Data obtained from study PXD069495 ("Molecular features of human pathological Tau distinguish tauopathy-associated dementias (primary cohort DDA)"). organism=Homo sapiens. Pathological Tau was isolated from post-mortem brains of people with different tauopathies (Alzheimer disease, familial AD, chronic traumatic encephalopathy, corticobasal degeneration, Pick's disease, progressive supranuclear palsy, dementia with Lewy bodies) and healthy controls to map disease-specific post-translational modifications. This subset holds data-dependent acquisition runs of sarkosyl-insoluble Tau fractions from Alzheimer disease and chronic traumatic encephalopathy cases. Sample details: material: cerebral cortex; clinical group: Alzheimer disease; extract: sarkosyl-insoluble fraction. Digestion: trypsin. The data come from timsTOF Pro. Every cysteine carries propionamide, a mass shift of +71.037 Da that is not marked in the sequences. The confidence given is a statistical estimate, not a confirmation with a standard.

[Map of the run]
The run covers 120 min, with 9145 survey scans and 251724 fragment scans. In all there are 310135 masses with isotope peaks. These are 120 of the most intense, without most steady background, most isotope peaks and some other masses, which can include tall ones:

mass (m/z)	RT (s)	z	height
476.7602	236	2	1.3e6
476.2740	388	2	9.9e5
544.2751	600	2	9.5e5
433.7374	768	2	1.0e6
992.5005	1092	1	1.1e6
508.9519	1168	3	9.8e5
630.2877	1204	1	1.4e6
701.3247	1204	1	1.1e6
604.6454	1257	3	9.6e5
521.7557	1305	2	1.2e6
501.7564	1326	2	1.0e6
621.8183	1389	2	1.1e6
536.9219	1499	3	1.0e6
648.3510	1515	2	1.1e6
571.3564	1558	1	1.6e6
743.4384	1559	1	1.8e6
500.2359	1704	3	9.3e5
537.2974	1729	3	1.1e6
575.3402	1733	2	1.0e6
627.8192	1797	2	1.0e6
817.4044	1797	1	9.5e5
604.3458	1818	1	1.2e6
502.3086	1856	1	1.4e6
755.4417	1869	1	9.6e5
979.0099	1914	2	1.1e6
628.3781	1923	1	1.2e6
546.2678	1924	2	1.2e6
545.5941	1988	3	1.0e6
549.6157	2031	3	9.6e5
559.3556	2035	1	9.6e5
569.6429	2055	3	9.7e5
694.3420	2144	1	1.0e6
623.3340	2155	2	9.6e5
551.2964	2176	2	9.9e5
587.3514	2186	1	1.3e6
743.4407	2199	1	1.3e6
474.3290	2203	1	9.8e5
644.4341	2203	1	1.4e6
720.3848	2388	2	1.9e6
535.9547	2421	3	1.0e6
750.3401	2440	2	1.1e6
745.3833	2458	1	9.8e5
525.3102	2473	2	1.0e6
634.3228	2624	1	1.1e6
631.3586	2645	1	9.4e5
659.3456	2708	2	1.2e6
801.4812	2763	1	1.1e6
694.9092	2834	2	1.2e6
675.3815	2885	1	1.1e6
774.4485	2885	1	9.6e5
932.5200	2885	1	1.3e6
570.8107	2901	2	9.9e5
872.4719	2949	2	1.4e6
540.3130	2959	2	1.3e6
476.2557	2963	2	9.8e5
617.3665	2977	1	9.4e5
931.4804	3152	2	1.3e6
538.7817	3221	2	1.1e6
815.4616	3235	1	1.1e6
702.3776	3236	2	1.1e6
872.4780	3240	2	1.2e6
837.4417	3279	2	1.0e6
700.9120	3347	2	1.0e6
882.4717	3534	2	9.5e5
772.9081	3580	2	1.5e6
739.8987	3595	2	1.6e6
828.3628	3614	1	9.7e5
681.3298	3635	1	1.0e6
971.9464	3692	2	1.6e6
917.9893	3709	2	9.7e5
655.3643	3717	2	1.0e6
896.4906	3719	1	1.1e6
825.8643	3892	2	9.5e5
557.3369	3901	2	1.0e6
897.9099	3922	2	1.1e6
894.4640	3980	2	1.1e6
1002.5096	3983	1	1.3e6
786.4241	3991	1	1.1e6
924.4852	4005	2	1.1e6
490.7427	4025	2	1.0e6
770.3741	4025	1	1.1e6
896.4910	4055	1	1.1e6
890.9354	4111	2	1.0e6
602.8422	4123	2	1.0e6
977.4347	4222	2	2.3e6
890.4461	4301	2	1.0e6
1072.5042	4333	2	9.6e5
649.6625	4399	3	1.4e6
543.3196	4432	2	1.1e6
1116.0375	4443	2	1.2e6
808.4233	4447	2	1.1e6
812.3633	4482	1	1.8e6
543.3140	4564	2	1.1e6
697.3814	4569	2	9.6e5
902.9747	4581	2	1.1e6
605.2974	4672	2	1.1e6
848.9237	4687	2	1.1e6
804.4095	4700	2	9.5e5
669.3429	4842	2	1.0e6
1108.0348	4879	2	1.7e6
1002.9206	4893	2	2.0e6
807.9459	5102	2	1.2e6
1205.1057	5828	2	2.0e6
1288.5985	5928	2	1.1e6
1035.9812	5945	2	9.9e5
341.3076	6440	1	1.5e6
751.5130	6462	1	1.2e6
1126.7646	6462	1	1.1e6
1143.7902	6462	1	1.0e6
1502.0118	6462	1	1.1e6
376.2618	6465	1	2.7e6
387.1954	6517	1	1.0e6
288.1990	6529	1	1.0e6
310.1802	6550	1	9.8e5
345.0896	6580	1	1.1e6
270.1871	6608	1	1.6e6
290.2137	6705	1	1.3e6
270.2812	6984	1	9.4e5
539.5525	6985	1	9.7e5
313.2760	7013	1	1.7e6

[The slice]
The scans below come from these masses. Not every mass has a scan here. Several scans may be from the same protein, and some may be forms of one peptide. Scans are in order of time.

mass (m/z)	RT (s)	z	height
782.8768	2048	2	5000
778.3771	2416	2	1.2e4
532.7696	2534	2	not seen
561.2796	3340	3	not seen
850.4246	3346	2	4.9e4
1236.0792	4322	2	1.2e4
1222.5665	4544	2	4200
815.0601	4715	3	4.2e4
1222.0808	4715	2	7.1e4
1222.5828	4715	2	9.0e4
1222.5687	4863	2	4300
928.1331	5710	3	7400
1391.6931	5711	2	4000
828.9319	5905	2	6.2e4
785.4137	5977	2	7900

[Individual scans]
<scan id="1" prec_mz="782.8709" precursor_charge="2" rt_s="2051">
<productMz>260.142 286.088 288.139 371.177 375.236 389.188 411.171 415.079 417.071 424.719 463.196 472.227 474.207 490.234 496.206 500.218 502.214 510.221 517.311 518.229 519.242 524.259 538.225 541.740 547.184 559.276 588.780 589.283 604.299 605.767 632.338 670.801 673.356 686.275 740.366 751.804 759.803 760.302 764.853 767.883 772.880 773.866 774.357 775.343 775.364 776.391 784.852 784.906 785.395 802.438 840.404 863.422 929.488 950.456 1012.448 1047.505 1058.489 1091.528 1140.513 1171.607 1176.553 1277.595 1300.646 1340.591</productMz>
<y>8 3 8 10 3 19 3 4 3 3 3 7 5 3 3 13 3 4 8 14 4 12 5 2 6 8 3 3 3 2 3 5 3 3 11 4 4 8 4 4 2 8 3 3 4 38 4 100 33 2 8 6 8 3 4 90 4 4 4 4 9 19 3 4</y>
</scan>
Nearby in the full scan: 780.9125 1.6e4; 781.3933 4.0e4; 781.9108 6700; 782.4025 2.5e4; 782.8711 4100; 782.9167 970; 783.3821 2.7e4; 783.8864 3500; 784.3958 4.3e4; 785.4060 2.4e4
Peak labels: 375.236 is y3 +SIR, 517.311 is y5 +AA, 632.338 is y6 +D, 776.391 is y8 +GS, 863.422 is y9 +S, 950.456 is y10 +S, 1047.505 is y11 +P, 524.259 is y11^2+, 1176.553 is y12 +E, 588.780 is y12^2+, 1277.595 is y13 +T, 288.139 is b2 +CL, 389.188 is b3 +T, 518.229 is b4 +E, 371.177 is b3-H2O, 500.218 is b4-H2O, 260.142 is a2, 490.234 is a4, 773.866 is prec-H2O^2+, 774.357 is prec-NH3^2+, 589.283 is y12^2+ isotope
Sequence: CLTEPSSGSDAASIR
Conf.: confident, 99%
Also possible: none found
Protein: Very long-chain specific acyl-CoA dehydrogenase, mitochondrial (ACADVL, P49748)

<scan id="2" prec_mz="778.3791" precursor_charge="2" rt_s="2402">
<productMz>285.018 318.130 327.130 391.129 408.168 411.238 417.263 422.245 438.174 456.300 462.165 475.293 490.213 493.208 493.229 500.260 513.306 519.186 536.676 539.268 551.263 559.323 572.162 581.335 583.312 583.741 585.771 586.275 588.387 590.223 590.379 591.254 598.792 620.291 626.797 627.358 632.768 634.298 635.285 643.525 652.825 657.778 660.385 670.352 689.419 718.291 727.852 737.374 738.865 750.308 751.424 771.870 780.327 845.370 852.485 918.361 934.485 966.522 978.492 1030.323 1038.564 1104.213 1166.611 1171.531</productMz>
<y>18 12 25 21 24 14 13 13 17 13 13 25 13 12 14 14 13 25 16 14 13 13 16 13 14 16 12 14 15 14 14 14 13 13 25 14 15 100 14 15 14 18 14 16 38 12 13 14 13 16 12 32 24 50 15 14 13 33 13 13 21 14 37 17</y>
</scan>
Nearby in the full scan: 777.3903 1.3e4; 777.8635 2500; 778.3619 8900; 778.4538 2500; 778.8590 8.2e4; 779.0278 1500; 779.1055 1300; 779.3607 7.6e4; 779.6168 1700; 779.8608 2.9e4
Peak labels: 475.293 is y4, 689.419 is y6 +TI, 852.485 is y7 +Y, 966.522 is y8 +N, 583.312 is y10^2+ +QA, 391.129 is b3 +NM(+15.99)E, 519.186 is b4 +Q, 590.223 is b5 +A, 327.130 is b3-CH4SO
Sequence: NM(+15.99)EQANYTIQSLK
Conf.: confident, 99%
Also possible: none found
Protein: Charged multivesicular body protein 5 (CHMP5, Q9NZZ3)

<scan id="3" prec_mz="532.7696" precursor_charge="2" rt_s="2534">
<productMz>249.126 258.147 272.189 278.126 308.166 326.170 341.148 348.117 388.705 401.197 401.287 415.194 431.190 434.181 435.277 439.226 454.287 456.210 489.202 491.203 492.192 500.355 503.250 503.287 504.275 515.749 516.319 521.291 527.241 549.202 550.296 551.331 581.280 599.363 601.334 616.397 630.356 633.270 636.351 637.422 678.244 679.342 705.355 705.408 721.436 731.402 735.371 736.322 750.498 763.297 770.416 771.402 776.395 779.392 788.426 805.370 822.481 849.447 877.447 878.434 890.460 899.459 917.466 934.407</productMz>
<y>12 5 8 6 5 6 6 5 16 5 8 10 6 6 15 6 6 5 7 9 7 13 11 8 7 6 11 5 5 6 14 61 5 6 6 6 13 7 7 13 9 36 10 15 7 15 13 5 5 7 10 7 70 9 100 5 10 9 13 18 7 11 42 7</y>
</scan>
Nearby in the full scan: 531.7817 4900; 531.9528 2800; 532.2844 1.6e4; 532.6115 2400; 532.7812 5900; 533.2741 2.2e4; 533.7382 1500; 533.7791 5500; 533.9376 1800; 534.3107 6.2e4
Peak labels: 401.287 is y3 +ILR, 516.319 is y4 +D, 630.356 is y5 +N, 731.402 is y6 +T, 788.426 is y7 +G, 917.466 is y8 +E, 770.416 is y7-H2O, 771.402 is y7-NH3, 899.459 is y8-H2O, 249.126 is a2
Sequence: FEGTNDILR
Conf.: confident, 99%
Also possible: none found
Protein: Very long-chain specific acyl-CoA dehydrogenase, mitochondrial (ACADVL, P49748)

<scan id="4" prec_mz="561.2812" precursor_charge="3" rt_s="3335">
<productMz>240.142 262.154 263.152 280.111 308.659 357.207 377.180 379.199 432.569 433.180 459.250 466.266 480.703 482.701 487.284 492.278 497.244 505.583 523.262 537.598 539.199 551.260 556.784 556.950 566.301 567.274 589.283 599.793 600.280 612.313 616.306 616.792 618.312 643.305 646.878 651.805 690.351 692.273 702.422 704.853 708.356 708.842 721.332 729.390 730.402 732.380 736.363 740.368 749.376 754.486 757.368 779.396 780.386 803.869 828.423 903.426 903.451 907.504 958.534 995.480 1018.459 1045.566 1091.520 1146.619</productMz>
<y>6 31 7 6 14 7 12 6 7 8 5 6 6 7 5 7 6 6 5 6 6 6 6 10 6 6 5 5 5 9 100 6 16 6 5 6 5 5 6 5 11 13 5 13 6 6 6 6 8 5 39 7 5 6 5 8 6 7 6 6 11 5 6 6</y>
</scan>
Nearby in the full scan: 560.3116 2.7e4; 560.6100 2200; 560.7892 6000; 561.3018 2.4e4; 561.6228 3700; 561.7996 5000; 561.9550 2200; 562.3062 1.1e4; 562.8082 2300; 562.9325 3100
Peak labels: 262.154 is y2 +SR, 377.180 is y3 +D, 616.306 is y6 +GT(-18.01)V, 308.659 is y6^2+, 729.390 is y7 +I, 903.426 is y8 +C, 1018.459 is y9 +D, 616.792 is y11^2+ +LT, 708.842 is y13^2+ +PS, 757.368 is y14^2+ +P, 537.598 is y15^3+ +P, 779.396 is b8, 551.260 is y10-H2O^2+, 651.805 is y12-NH3^2+, 379.199 is int. PPPS
Sequence: APPPSLTDCIGT(-18.01)VDSR
Conf.: fairly confident, 85%
Also possible: none found
Protein: Charged multivesicular body protein 5 (CHMP5, Q9NZZ3)

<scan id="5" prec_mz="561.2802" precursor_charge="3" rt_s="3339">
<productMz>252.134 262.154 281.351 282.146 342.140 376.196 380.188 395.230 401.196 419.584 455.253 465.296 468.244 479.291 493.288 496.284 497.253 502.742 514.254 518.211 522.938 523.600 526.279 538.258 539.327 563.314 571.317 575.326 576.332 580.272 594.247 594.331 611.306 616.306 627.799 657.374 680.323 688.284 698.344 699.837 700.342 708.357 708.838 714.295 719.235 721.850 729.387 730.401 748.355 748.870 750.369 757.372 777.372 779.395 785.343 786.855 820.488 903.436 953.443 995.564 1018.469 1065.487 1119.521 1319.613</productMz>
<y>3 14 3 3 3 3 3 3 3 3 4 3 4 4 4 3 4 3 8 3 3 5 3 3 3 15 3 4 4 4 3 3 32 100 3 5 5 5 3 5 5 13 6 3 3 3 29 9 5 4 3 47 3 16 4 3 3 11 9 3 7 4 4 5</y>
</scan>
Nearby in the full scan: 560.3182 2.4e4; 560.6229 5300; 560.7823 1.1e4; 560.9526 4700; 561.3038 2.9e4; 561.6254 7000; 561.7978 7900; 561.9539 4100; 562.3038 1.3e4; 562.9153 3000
Same precursor as scan 4 and at about the same time. A modification may sit on another residue here, which would move the fragments between the two sites. Recurring here: scan 4's b8, y2, y6, y7, y8, y9, y13^2+ and y14^2+.
Peak labels: 262.154 is y2 +SR, 616.306 is y6, 729.387 is y7 +I, 903.436 is y8 +C, 1018.469 is y9 +D, 1119.521 is y10 +T, 1319.613 is y12 +SL, 708.838 is y13^2+ +P, 757.372 is y14^2+ +P, 563.314 is b6, 779.395 is b8 +TD, 953.443 is b9 +C, 342.140 is y3-NH3, 699.837 is y13-H2O^2+, 700.342 is y13-NH3^2+, 748.355 is y14-H2O^2+, 748.870 is y14-NH3^2+, 282.146 is int. PPS, 395.230 is int. PPSL, 514.254 is int. PSLTD, 611.306 is int. PPSLTD
Sequence: APPPSLTDCIGTVD(-18.01)SR
Conf.: leaning, 70%
Also possible: APPPSLTDCIGT(-18.01)VDSR - doubtful, 15%
Same sequence; the site is what is uncertain.
Protein: Charged multivesicular body protein 5 (CHMP5, Q9NZZ3)

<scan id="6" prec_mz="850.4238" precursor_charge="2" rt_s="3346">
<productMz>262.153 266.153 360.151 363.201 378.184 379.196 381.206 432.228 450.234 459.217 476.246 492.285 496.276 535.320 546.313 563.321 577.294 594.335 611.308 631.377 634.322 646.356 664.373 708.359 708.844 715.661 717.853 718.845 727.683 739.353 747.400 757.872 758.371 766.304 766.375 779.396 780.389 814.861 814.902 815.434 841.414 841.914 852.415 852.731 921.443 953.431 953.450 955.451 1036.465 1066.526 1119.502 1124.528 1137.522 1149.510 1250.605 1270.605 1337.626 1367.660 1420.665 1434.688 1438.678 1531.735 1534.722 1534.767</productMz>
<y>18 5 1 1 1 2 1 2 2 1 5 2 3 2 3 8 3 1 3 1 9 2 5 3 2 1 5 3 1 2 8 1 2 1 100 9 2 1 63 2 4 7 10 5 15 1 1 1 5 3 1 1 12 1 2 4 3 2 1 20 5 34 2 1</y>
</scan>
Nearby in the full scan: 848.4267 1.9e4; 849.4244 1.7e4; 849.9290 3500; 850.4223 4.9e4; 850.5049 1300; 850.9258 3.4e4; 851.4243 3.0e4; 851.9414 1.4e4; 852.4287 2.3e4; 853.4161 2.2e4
Against scan 4, the neutral mass is about 18.01 Da heavier. The peaks in common include scan 4's b8 and y2. Moved by the same mass, divided by the ion's charge: scan 4's y6 to 634.322, y7 to 747.400, y8 to 921.443, y9 to 1036.465, y13^2+ to 717.853.
Peak labels: 262.153 is y2 +SR, 476.246 is y4 +VD, 577.294 is y5 +T, 634.322 is y6 +G, 747.400 is y7 +I, 921.443 is y8 +C, 1036.465 is y9 +D, 1137.522 is y10 +T, 1250.605 is y11 +L, 1337.626 is y12 +S, 1434.688 is y13 +P, 717.853 is y13^2+, 1531.735 is y14 +P, 766.375 is y14^2+, 814.902 is y15^2+ +P, 266.153 is b3 +APP, 363.201 is b4 +P, 450.234 is b5 +S, 563.321 is b6 +L, 664.373 is b7 +T, 779.396 is b8 +D, 953.431 is b9 +C, 1066.526 is b10 +I, 1438.678 is b14, 360.151 is y3-NH3, 459.217 is y4-NH3, 1119.502 is y10-H2O, 708.844 is y13-H2O^2+, 757.872 is y14-NH3^2+, 432.228 is b5-H2O, 646.356 is b7-H2O, 1420.665 is b14-H2O, 535.320 is a6, 841.414 is prec-H2O^2+, 841.914 is prec-NH3^2+, 379.196 is int. PPPS, 492.285 is int. PPPSL, 496.276 is int. PPSLT, 611.308 is int. PPSLTD, 758.371 is y14-NH3^2+ isotope
Sequence: APPPSLTDCIGTVDSR
Conf.: confident, 99%
Also possible: none found
Protein: Charged multivesicular body protein 5 (CHMP5, Q9NZZ3)

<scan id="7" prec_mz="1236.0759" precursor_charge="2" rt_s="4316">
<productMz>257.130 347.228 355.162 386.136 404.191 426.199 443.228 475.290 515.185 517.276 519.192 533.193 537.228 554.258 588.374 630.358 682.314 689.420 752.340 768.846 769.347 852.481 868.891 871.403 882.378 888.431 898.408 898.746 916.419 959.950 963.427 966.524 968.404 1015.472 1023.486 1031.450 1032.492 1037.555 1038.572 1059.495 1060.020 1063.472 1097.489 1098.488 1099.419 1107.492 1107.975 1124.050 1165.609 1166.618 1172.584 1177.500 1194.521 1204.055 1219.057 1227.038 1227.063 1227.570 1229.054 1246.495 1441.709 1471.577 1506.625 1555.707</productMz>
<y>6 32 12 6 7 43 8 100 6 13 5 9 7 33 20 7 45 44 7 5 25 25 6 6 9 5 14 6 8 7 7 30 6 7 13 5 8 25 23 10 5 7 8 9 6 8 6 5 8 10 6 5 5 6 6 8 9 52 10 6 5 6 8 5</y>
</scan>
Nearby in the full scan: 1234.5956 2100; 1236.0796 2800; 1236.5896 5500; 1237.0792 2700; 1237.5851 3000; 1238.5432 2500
Peak labels: 347.228 is y3 +SLK, 475.290 is y4 +Q, 588.374 is y5 +I, 689.420 is y6 +T, 852.481 is y7 +Y, 966.524 is y8 +N, 1037.555 is y9 +A, 1165.609 is y10 +Q, 1015.472 is y17^2+, 1177.500 is b10, 1227.063 is prec-H2O^2+, 1227.570 is prec-NH3^2+, 1166.618 is y10 isotope
Sequence: (+27.99)-DNLAQQSFNMEQANYTIQSLK
Conf.: doubtful, 25%
Also possible: DNLAQQS(+27.99)FNMEQANYTIQSLK - doubtful, 10%
Same sequence; the site is what is uncertain.
Protein: Charged multivesicular body protein 5 (CHMP5, Q9NZZ3), if the peptide is right

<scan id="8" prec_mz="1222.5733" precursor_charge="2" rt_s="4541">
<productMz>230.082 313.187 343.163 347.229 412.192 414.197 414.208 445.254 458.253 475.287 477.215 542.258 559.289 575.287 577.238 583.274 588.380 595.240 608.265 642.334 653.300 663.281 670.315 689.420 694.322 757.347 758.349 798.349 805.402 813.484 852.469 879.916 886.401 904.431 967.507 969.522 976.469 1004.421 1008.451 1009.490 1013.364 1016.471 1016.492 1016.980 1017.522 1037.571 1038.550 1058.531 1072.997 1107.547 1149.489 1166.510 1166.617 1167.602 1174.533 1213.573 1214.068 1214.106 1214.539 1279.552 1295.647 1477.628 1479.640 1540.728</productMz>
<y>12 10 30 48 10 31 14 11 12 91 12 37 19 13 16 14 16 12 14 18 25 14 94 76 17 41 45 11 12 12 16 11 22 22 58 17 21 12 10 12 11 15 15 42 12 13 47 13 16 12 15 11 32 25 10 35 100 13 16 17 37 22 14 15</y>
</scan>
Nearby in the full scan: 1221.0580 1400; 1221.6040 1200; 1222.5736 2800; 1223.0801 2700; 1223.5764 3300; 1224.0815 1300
Relative to scan 2, the neutral mass is about 888.39 Da heavier. Shared peaks include scan 2's y4, y6 and y7.
Peak labels: 347.229 is y3 +SLK, 475.287 is y4 +Q, 588.380 is y5 +I, 689.420 is y6 +T, 852.469 is y7 +Y, 967.507 is y8 +N(+0.98), 1038.550 is y9 +A, 1166.617 is y10 +Q, 1295.647 is y11 +E, 1540.728 is y13 +NM, 343.163 is b3 +DNL, 414.197 is b4 +A, 542.258 is b5 +Q, 670.315 is b6 +Q, 757.347 is b7 +S, 1149.489 is b10 +FNM, 1477.628 is b13 +EQA, 458.253 is y4-NH3, 575.287 is y10-NH3^2+, 886.401 is b8-H2O, 1213.573 is prec-H2O^2+, 1214.068 is prec-NH3^2+, 313.187 is int. LAQ
Sequence: DNLAQQSFNMEQAN(+0.98)YTIQSLK
Conf.: confident, 98%
Also possible: none found
Protein: Charged multivesicular body protein 5 (CHMP5, Q9NZZ3)

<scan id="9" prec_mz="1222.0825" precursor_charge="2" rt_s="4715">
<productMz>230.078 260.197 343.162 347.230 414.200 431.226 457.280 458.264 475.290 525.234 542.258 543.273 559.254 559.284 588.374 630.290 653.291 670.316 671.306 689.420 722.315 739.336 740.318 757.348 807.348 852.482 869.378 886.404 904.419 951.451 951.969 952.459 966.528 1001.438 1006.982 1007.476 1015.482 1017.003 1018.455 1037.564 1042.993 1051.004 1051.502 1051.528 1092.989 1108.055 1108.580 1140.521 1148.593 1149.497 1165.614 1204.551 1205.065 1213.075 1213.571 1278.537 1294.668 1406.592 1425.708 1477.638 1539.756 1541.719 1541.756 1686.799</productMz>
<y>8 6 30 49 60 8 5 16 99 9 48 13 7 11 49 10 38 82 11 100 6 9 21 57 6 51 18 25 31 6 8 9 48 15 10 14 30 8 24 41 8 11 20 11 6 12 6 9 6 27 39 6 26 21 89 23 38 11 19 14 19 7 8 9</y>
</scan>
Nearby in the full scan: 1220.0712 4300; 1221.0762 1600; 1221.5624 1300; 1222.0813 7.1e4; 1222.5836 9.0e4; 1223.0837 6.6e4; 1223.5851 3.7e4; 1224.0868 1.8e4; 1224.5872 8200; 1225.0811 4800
Against scan 8, the neutral mass is about 0.98 Da lighter. Recurring here: that scan's b7, b10, b13, y3, y4, y5, y6 and y7. Shifted by that mass: scan 8's y8 to 966.528, y9 to 1037.564, y10 to 1165.614, y11 to 1294.668, y13 to 1539.756.
Peak labels: 260.197 is y2 +LK, 347.230 is y3 +S, 475.290 is y4 +Q, 588.374 is y5 +I, 689.420 is y6 +T, 852.482 is y7 +Y, 966.528 is y8 +N, 1037.564 is y9 +A, 1165.614 is y10 +Q, 1294.668 is y11 +E, 1425.708 is y12 +M, 1539.756 is y13 +N, 1686.799 is y14 +F, 951.451 is y16^2+ +QS, 1015.482 is y17^2+ +Q, 1051.004 is y18^2+ +A, 230.078 is b2 +DN, 343.162 is b3 +L, 414.200 is b4 +A, 542.258 is b5 +Q, 670.316 is b6 +Q, 757.348 is b7 +S, 904.419 is b8 +F, 1018.455 is b9 +N, 1149.497 is b10 +M, 1278.537 is b11 +E, 1406.592 is b12 +Q, 1477.638 is b13 +A, 457.280 is y4-H2O, 458.264 is y4-NH3, 1148.593 is y10-NH3, 1006.982 is y17-NH3^2+, 525.234 is b5-NH3, 653.291 is b6-NH3, 739.336 is b7-H2O, 740.318 is b7-NH3, 886.404 is b8-H2O, 1001.438 is b9-NH3, 1213.075 is prec-H2O^2+, 1213.571 is prec-NH3^2+, 1007.476 is y17-NH3^2+ isotope, 1051.502 is y18^2+ isotope
Sequence: DNLAQQSFNMEQANYTIQSLK
Conf.: confident, 99%
Also possible: none found
Protein: Charged multivesicular body protein 5 (CHMP5, Q9NZZ3)

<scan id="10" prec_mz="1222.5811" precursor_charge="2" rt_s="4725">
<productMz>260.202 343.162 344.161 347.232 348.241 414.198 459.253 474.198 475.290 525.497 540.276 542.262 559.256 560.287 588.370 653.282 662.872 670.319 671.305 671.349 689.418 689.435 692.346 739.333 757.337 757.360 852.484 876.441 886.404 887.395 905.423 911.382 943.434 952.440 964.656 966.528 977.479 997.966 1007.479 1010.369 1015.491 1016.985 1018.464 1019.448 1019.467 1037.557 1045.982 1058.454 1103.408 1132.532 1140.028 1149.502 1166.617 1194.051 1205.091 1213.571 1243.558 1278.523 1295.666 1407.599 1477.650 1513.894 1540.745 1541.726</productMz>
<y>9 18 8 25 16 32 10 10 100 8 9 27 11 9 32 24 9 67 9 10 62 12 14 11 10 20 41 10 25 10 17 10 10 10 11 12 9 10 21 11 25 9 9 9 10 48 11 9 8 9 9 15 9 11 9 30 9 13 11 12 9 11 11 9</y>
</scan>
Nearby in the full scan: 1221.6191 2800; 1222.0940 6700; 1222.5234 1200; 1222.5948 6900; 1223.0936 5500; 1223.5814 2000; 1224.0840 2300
The same precursor as scan 8, but 3 min later. A modification may sit on another residue here, which would move the fragments between the two sites. Shared peaks include scan 8's y3, y4, y5, y6, y7, y10, y11 and y13.
Peak labels: 347.232 is y3 +SLK, 475.290 is y4 +Q, 588.370 is y5 +I, 689.418 is y6 +T, 852.484 is y7 +Y, 966.528 is y8 +N, 1037.557 is y9 +A, 1166.617 is y10 +Q(+0.98), 1295.666 is y11 +E, 1540.745 is y13 +NM, 343.162 is b3 +DNL, 414.198 is b4 +A, 542.262 is b5 +Q, 670.319 is b6 +Q, 757.337 is b7 +S, 1018.464 is b9 +FN, 1149.502 is b10 +M, 1278.523 is b11 +E, 1407.599 is b12 +Q(+0.98), 943.434 is y16-NH3^2+, 1007.479 is y17-NH3^2+, 653.282 is b6-NH3, 739.333 is b7-H2O, 886.404 is b8-H2O, 887.395 is b8-NH3, 1213.571 is prec-H2O^2+, 1019.467 is b9 isotope
Sequence: DNLAQQSFNMEQ(+0.98)ANYTIQSLK
Conf.: fairly confident, 95%
Also possible: none found
Protein: Charged multivesicular body protein 5 (CHMP5, Q9NZZ3)

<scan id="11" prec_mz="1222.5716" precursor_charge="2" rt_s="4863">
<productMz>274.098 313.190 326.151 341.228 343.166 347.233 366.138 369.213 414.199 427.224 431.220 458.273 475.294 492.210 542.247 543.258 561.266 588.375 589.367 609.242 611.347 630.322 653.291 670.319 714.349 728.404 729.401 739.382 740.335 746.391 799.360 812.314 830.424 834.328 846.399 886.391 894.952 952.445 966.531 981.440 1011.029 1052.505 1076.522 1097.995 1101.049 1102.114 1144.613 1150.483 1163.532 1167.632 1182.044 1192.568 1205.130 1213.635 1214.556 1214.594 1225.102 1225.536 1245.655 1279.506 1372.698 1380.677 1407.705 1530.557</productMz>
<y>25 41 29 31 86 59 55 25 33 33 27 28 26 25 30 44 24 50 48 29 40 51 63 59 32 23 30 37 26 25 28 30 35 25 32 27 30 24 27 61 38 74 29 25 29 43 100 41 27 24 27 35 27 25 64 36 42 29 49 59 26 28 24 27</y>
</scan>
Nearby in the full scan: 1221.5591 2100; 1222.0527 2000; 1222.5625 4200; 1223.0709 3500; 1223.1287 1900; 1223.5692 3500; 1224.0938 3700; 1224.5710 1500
Same precursor as scan 8, but 5 min later. A modification may sit on another residue here, which would move the fragments between the two sites. Recurring here: scan 8's b3, b4, b5, b6, y3, y4 and y5.
Peak labels: 347.233 is y3 +SLK, 475.294 is y4 +Q, 588.375 is y5 +I, 966.531 is y8 +NYT, 343.166 is b3 +DNL, 414.199 is b4 +A, 542.247 is b5 +Q, 670.319 is b6 +Q, 1150.483 is b10, 1279.506 is b11 +E, 1407.705 is y12-H2O, 653.291 is b6-NH3, 740.335 is b7-NH3, 886.391 is b8-H2O, 313.190 is int. LAQ
Sequence: DNLAQQSFN(+0.98)MEQANYTIQSLK
Conf.: leaning, 65%
Also possible: DNLAQQSFNMEQ(+0.98)ANYTIQSLK - doubtful, 10%; DNLAQQSFNMEQANYTIQSLK as its M+1 isotope - doubtful, 10%
Protein: Charged multivesicular body protein 5 (CHMP5, Q9NZZ3)

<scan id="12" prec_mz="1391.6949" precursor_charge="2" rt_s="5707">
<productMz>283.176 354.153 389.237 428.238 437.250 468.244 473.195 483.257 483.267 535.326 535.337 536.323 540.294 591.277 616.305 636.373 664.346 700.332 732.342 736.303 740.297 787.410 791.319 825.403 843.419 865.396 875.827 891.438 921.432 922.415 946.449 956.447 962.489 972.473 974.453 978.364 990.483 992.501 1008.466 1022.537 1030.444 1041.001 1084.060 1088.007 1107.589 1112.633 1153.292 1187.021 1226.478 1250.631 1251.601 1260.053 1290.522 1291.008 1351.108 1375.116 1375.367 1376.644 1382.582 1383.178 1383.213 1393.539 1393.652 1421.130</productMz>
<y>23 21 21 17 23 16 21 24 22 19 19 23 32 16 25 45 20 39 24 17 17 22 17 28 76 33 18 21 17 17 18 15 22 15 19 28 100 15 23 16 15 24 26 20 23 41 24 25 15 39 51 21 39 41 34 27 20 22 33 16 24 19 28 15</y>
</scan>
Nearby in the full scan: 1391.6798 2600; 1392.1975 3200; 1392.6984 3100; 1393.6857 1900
Peak labels: 535.326 is y4, 636.373 is y5 +T, 1084.060 is y18^2+, 616.305 is b6, 843.419 is b8 +QV, 990.483 is b9 +F, 483.257 is b5-H2O, 825.403 is b8-H2O, 972.473 is b9-H2O, 1383.178 is prec-NH3^2+
Sequence: GQLTTDQVFPYPSVLNEEQTQFLK
Conf.: tentative, 60%
Also possible: none found
Protein: Very long-chain specific acyl-CoA dehydrogenase, mitochondrial (ACADVL, P49748), if the peptide is right

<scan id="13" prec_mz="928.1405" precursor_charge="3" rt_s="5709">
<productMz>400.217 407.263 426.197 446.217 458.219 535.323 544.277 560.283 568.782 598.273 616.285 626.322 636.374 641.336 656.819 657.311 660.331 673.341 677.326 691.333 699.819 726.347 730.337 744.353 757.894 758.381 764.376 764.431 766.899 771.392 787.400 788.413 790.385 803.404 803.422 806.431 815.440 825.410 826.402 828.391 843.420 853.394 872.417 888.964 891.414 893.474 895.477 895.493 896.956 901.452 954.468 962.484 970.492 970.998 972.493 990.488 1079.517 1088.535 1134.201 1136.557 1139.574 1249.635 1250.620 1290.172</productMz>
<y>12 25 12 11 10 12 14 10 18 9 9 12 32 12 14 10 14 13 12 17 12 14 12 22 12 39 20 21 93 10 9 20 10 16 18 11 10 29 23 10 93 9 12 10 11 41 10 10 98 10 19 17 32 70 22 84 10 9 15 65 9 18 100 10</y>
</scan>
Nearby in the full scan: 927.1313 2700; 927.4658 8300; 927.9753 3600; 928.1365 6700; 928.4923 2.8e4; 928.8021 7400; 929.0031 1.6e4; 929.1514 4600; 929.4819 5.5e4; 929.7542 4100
Peak labels: 407.263 is y3 +FLK, 535.323 is y4 +Q, 636.374 is y5 +T, 764.431 is y6 +Q, 893.474 is y7 +E, 1136.557 is y9 +NE, 568.782 is y9^2+, 1249.635 is y10 +L, 766.899 is y13^2+ +PSV, 896.956 is y15^2+ +PY, 970.492 is y16^2+ +F, 400.217 is b4, 616.285 is b6 +TD, 744.353 is b7 +Q, 843.420 is b8 +V, 990.488 is b9 +F, 757.894 is y13-H2O^2+, 758.381 is y13-NH3^2+, 726.347 is b7-H2O, 825.410 is b8-H2O, 826.402 is b8-NH3, 544.277 is int. PYPSV, 970.998 is y16^2+ isotope
Sequence: GQLTTDQVFPYPSVLNEEQTQFLK
Conf.: confident, 99%
Also possible: none found
Protein: Very long-chain specific acyl-CoA dehydrogenase, mitochondrial (ACADVL, P49748)

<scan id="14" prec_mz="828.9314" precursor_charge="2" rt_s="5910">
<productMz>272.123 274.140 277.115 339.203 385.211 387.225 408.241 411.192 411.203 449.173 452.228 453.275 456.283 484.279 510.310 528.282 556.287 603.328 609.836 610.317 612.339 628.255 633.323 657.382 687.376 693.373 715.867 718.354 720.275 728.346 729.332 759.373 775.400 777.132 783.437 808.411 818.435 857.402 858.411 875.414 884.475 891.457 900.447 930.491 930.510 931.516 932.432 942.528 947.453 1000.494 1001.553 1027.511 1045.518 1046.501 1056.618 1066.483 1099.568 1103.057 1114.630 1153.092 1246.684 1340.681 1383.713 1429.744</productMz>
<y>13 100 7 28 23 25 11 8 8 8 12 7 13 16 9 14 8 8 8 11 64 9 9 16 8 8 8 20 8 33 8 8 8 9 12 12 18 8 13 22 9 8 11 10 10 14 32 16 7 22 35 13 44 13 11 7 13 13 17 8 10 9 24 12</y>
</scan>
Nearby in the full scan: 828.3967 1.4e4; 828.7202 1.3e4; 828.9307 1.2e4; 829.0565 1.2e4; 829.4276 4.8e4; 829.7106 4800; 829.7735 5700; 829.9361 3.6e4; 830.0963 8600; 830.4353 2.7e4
Peak labels: 274.140 is y3 +PAS, 387.225 is y4 +I, 612.339 is y6 +PQ, 272.123 is b3 +DGV, 385.211 is b4 +L, 484.279 is b5 +V, 728.346 is b7 +DE, 875.414 is b8 +F, 932.432 is b9 +G, 1045.518 is b10 +L, 1383.713 is b13 +PQI, 857.402 is b8-H2O, 1027.511 is b10-H2O, 456.283 is a5, 339.203 is int. LPQ
Sequence: DGVLVDEFGLPQIPAS
Conf.: confident, 99%
Also possible: none found
Protein: Charged multivesicular body protein 5 (CHMP5, Q9NZZ3)

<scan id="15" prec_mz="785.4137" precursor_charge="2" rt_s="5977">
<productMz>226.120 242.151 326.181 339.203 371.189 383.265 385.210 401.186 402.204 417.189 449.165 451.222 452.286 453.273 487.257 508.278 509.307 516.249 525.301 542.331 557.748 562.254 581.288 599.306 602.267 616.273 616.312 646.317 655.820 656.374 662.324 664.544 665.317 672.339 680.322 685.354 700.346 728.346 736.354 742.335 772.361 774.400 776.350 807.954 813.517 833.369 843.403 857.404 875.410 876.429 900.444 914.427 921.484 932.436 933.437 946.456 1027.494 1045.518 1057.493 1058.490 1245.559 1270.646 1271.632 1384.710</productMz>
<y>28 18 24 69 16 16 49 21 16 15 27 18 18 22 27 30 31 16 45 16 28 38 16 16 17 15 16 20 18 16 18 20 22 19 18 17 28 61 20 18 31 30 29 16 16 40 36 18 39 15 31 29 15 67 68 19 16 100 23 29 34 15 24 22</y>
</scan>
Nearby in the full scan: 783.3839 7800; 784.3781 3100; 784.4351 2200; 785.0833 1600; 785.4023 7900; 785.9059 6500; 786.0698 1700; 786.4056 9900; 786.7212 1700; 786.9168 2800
Relative to scan 14, the neutral mass is about 87.04 Da lighter. The peaks in common include that scan's b4, b7, b8, b9 and b10. Shifted by that mass: scan 14's y6 to 525.301 (y5 here).
Peak labels: 525.301 is y5, 385.210 is b4, 599.306 is b6 +VD, 728.346 is b7 +E, 875.410 is b8 +F, 932.436 is b9 +G, 1045.518 is b10 +L, 1270.646 is b12 +PQ, 508.278 is y5-NH3, 581.288 is b6-H2O, 857.404 is b8-H2O, 914.427 is b9-H2O, 1027.494 is b10-H2O, 700.346 is a7, 339.203 is int. LPQ, 449.165 is int. DEFG, 452.286 is int. LPQI, 933.437 is b9 isotope
Sequence: DGVLVDEFGLPQIPA
Conf.: confident, 99%
Also possible: none found
Protein: Charged multivesicular body protein 5 (CHMP5, Q9NZZ3)

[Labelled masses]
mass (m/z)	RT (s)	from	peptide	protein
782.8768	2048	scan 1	CLTEPSSGSDAASIR	ACADVL
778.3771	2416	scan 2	NM(+15.99)EQANYTIQSLK	CHMP5
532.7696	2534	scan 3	FEGTNDILR	ACADVL
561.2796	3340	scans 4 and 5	APPPSLTDCIGT(-18.01)VDSR	CHMP5
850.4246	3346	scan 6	APPPSLTDCIGTVDSR	CHMP5
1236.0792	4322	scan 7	(+27.99)-DNLAQQSFNMEQANYTIQSLK (only a guess)	CHMP5, if the peptide is right
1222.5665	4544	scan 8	DNLAQQSFNMEQAN(+0.98)YTIQSLK	CHMP5
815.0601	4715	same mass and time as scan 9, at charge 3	DNLAQQSFNMEQANYTIQSLK	CHMP5
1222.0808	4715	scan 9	DNLAQQSFNMEQANYTIQSLK	CHMP5
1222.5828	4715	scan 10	DNLAQQSFNMEQ(+0.98)ANYTIQSLK	CHMP5
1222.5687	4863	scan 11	DNLAQQSFN(+0.98)MEQANYTIQSLK (modification uncertain)	CHMP5
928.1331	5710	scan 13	GQLTTDQVFPYPSVLNEEQTQFLK	ACADVL
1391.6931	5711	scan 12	GQLTTDQVFPYPSVLNEEQTQFLK (uncertain)	ACADVL, if the peptide is right
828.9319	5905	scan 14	DGVLVDEFGLPQIPAS	CHMP5
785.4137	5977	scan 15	DGVLVDEFGLPQIPA	CHMP5

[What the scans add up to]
- Scans 1, 3 and 13: 3 peptides of Very long-chain specific acyl-CoA dehydrogenase, mitochondrial (ACADVL, P49748). These scans cover residues 80-103, 215-229 and 461-469 of its 655 residues. Scan 12 may belong here too.
- Scans 2, 4, 5, 6, 8, 9, 10, 11, 14 and 15: 5 peptides of Charged multivesicular body protein 5 (CHMP5, Q9NZZ3). These scans cover residues 12-27, 80-100 and 204-219 of its 219 residues. Scan 7 may belong here too.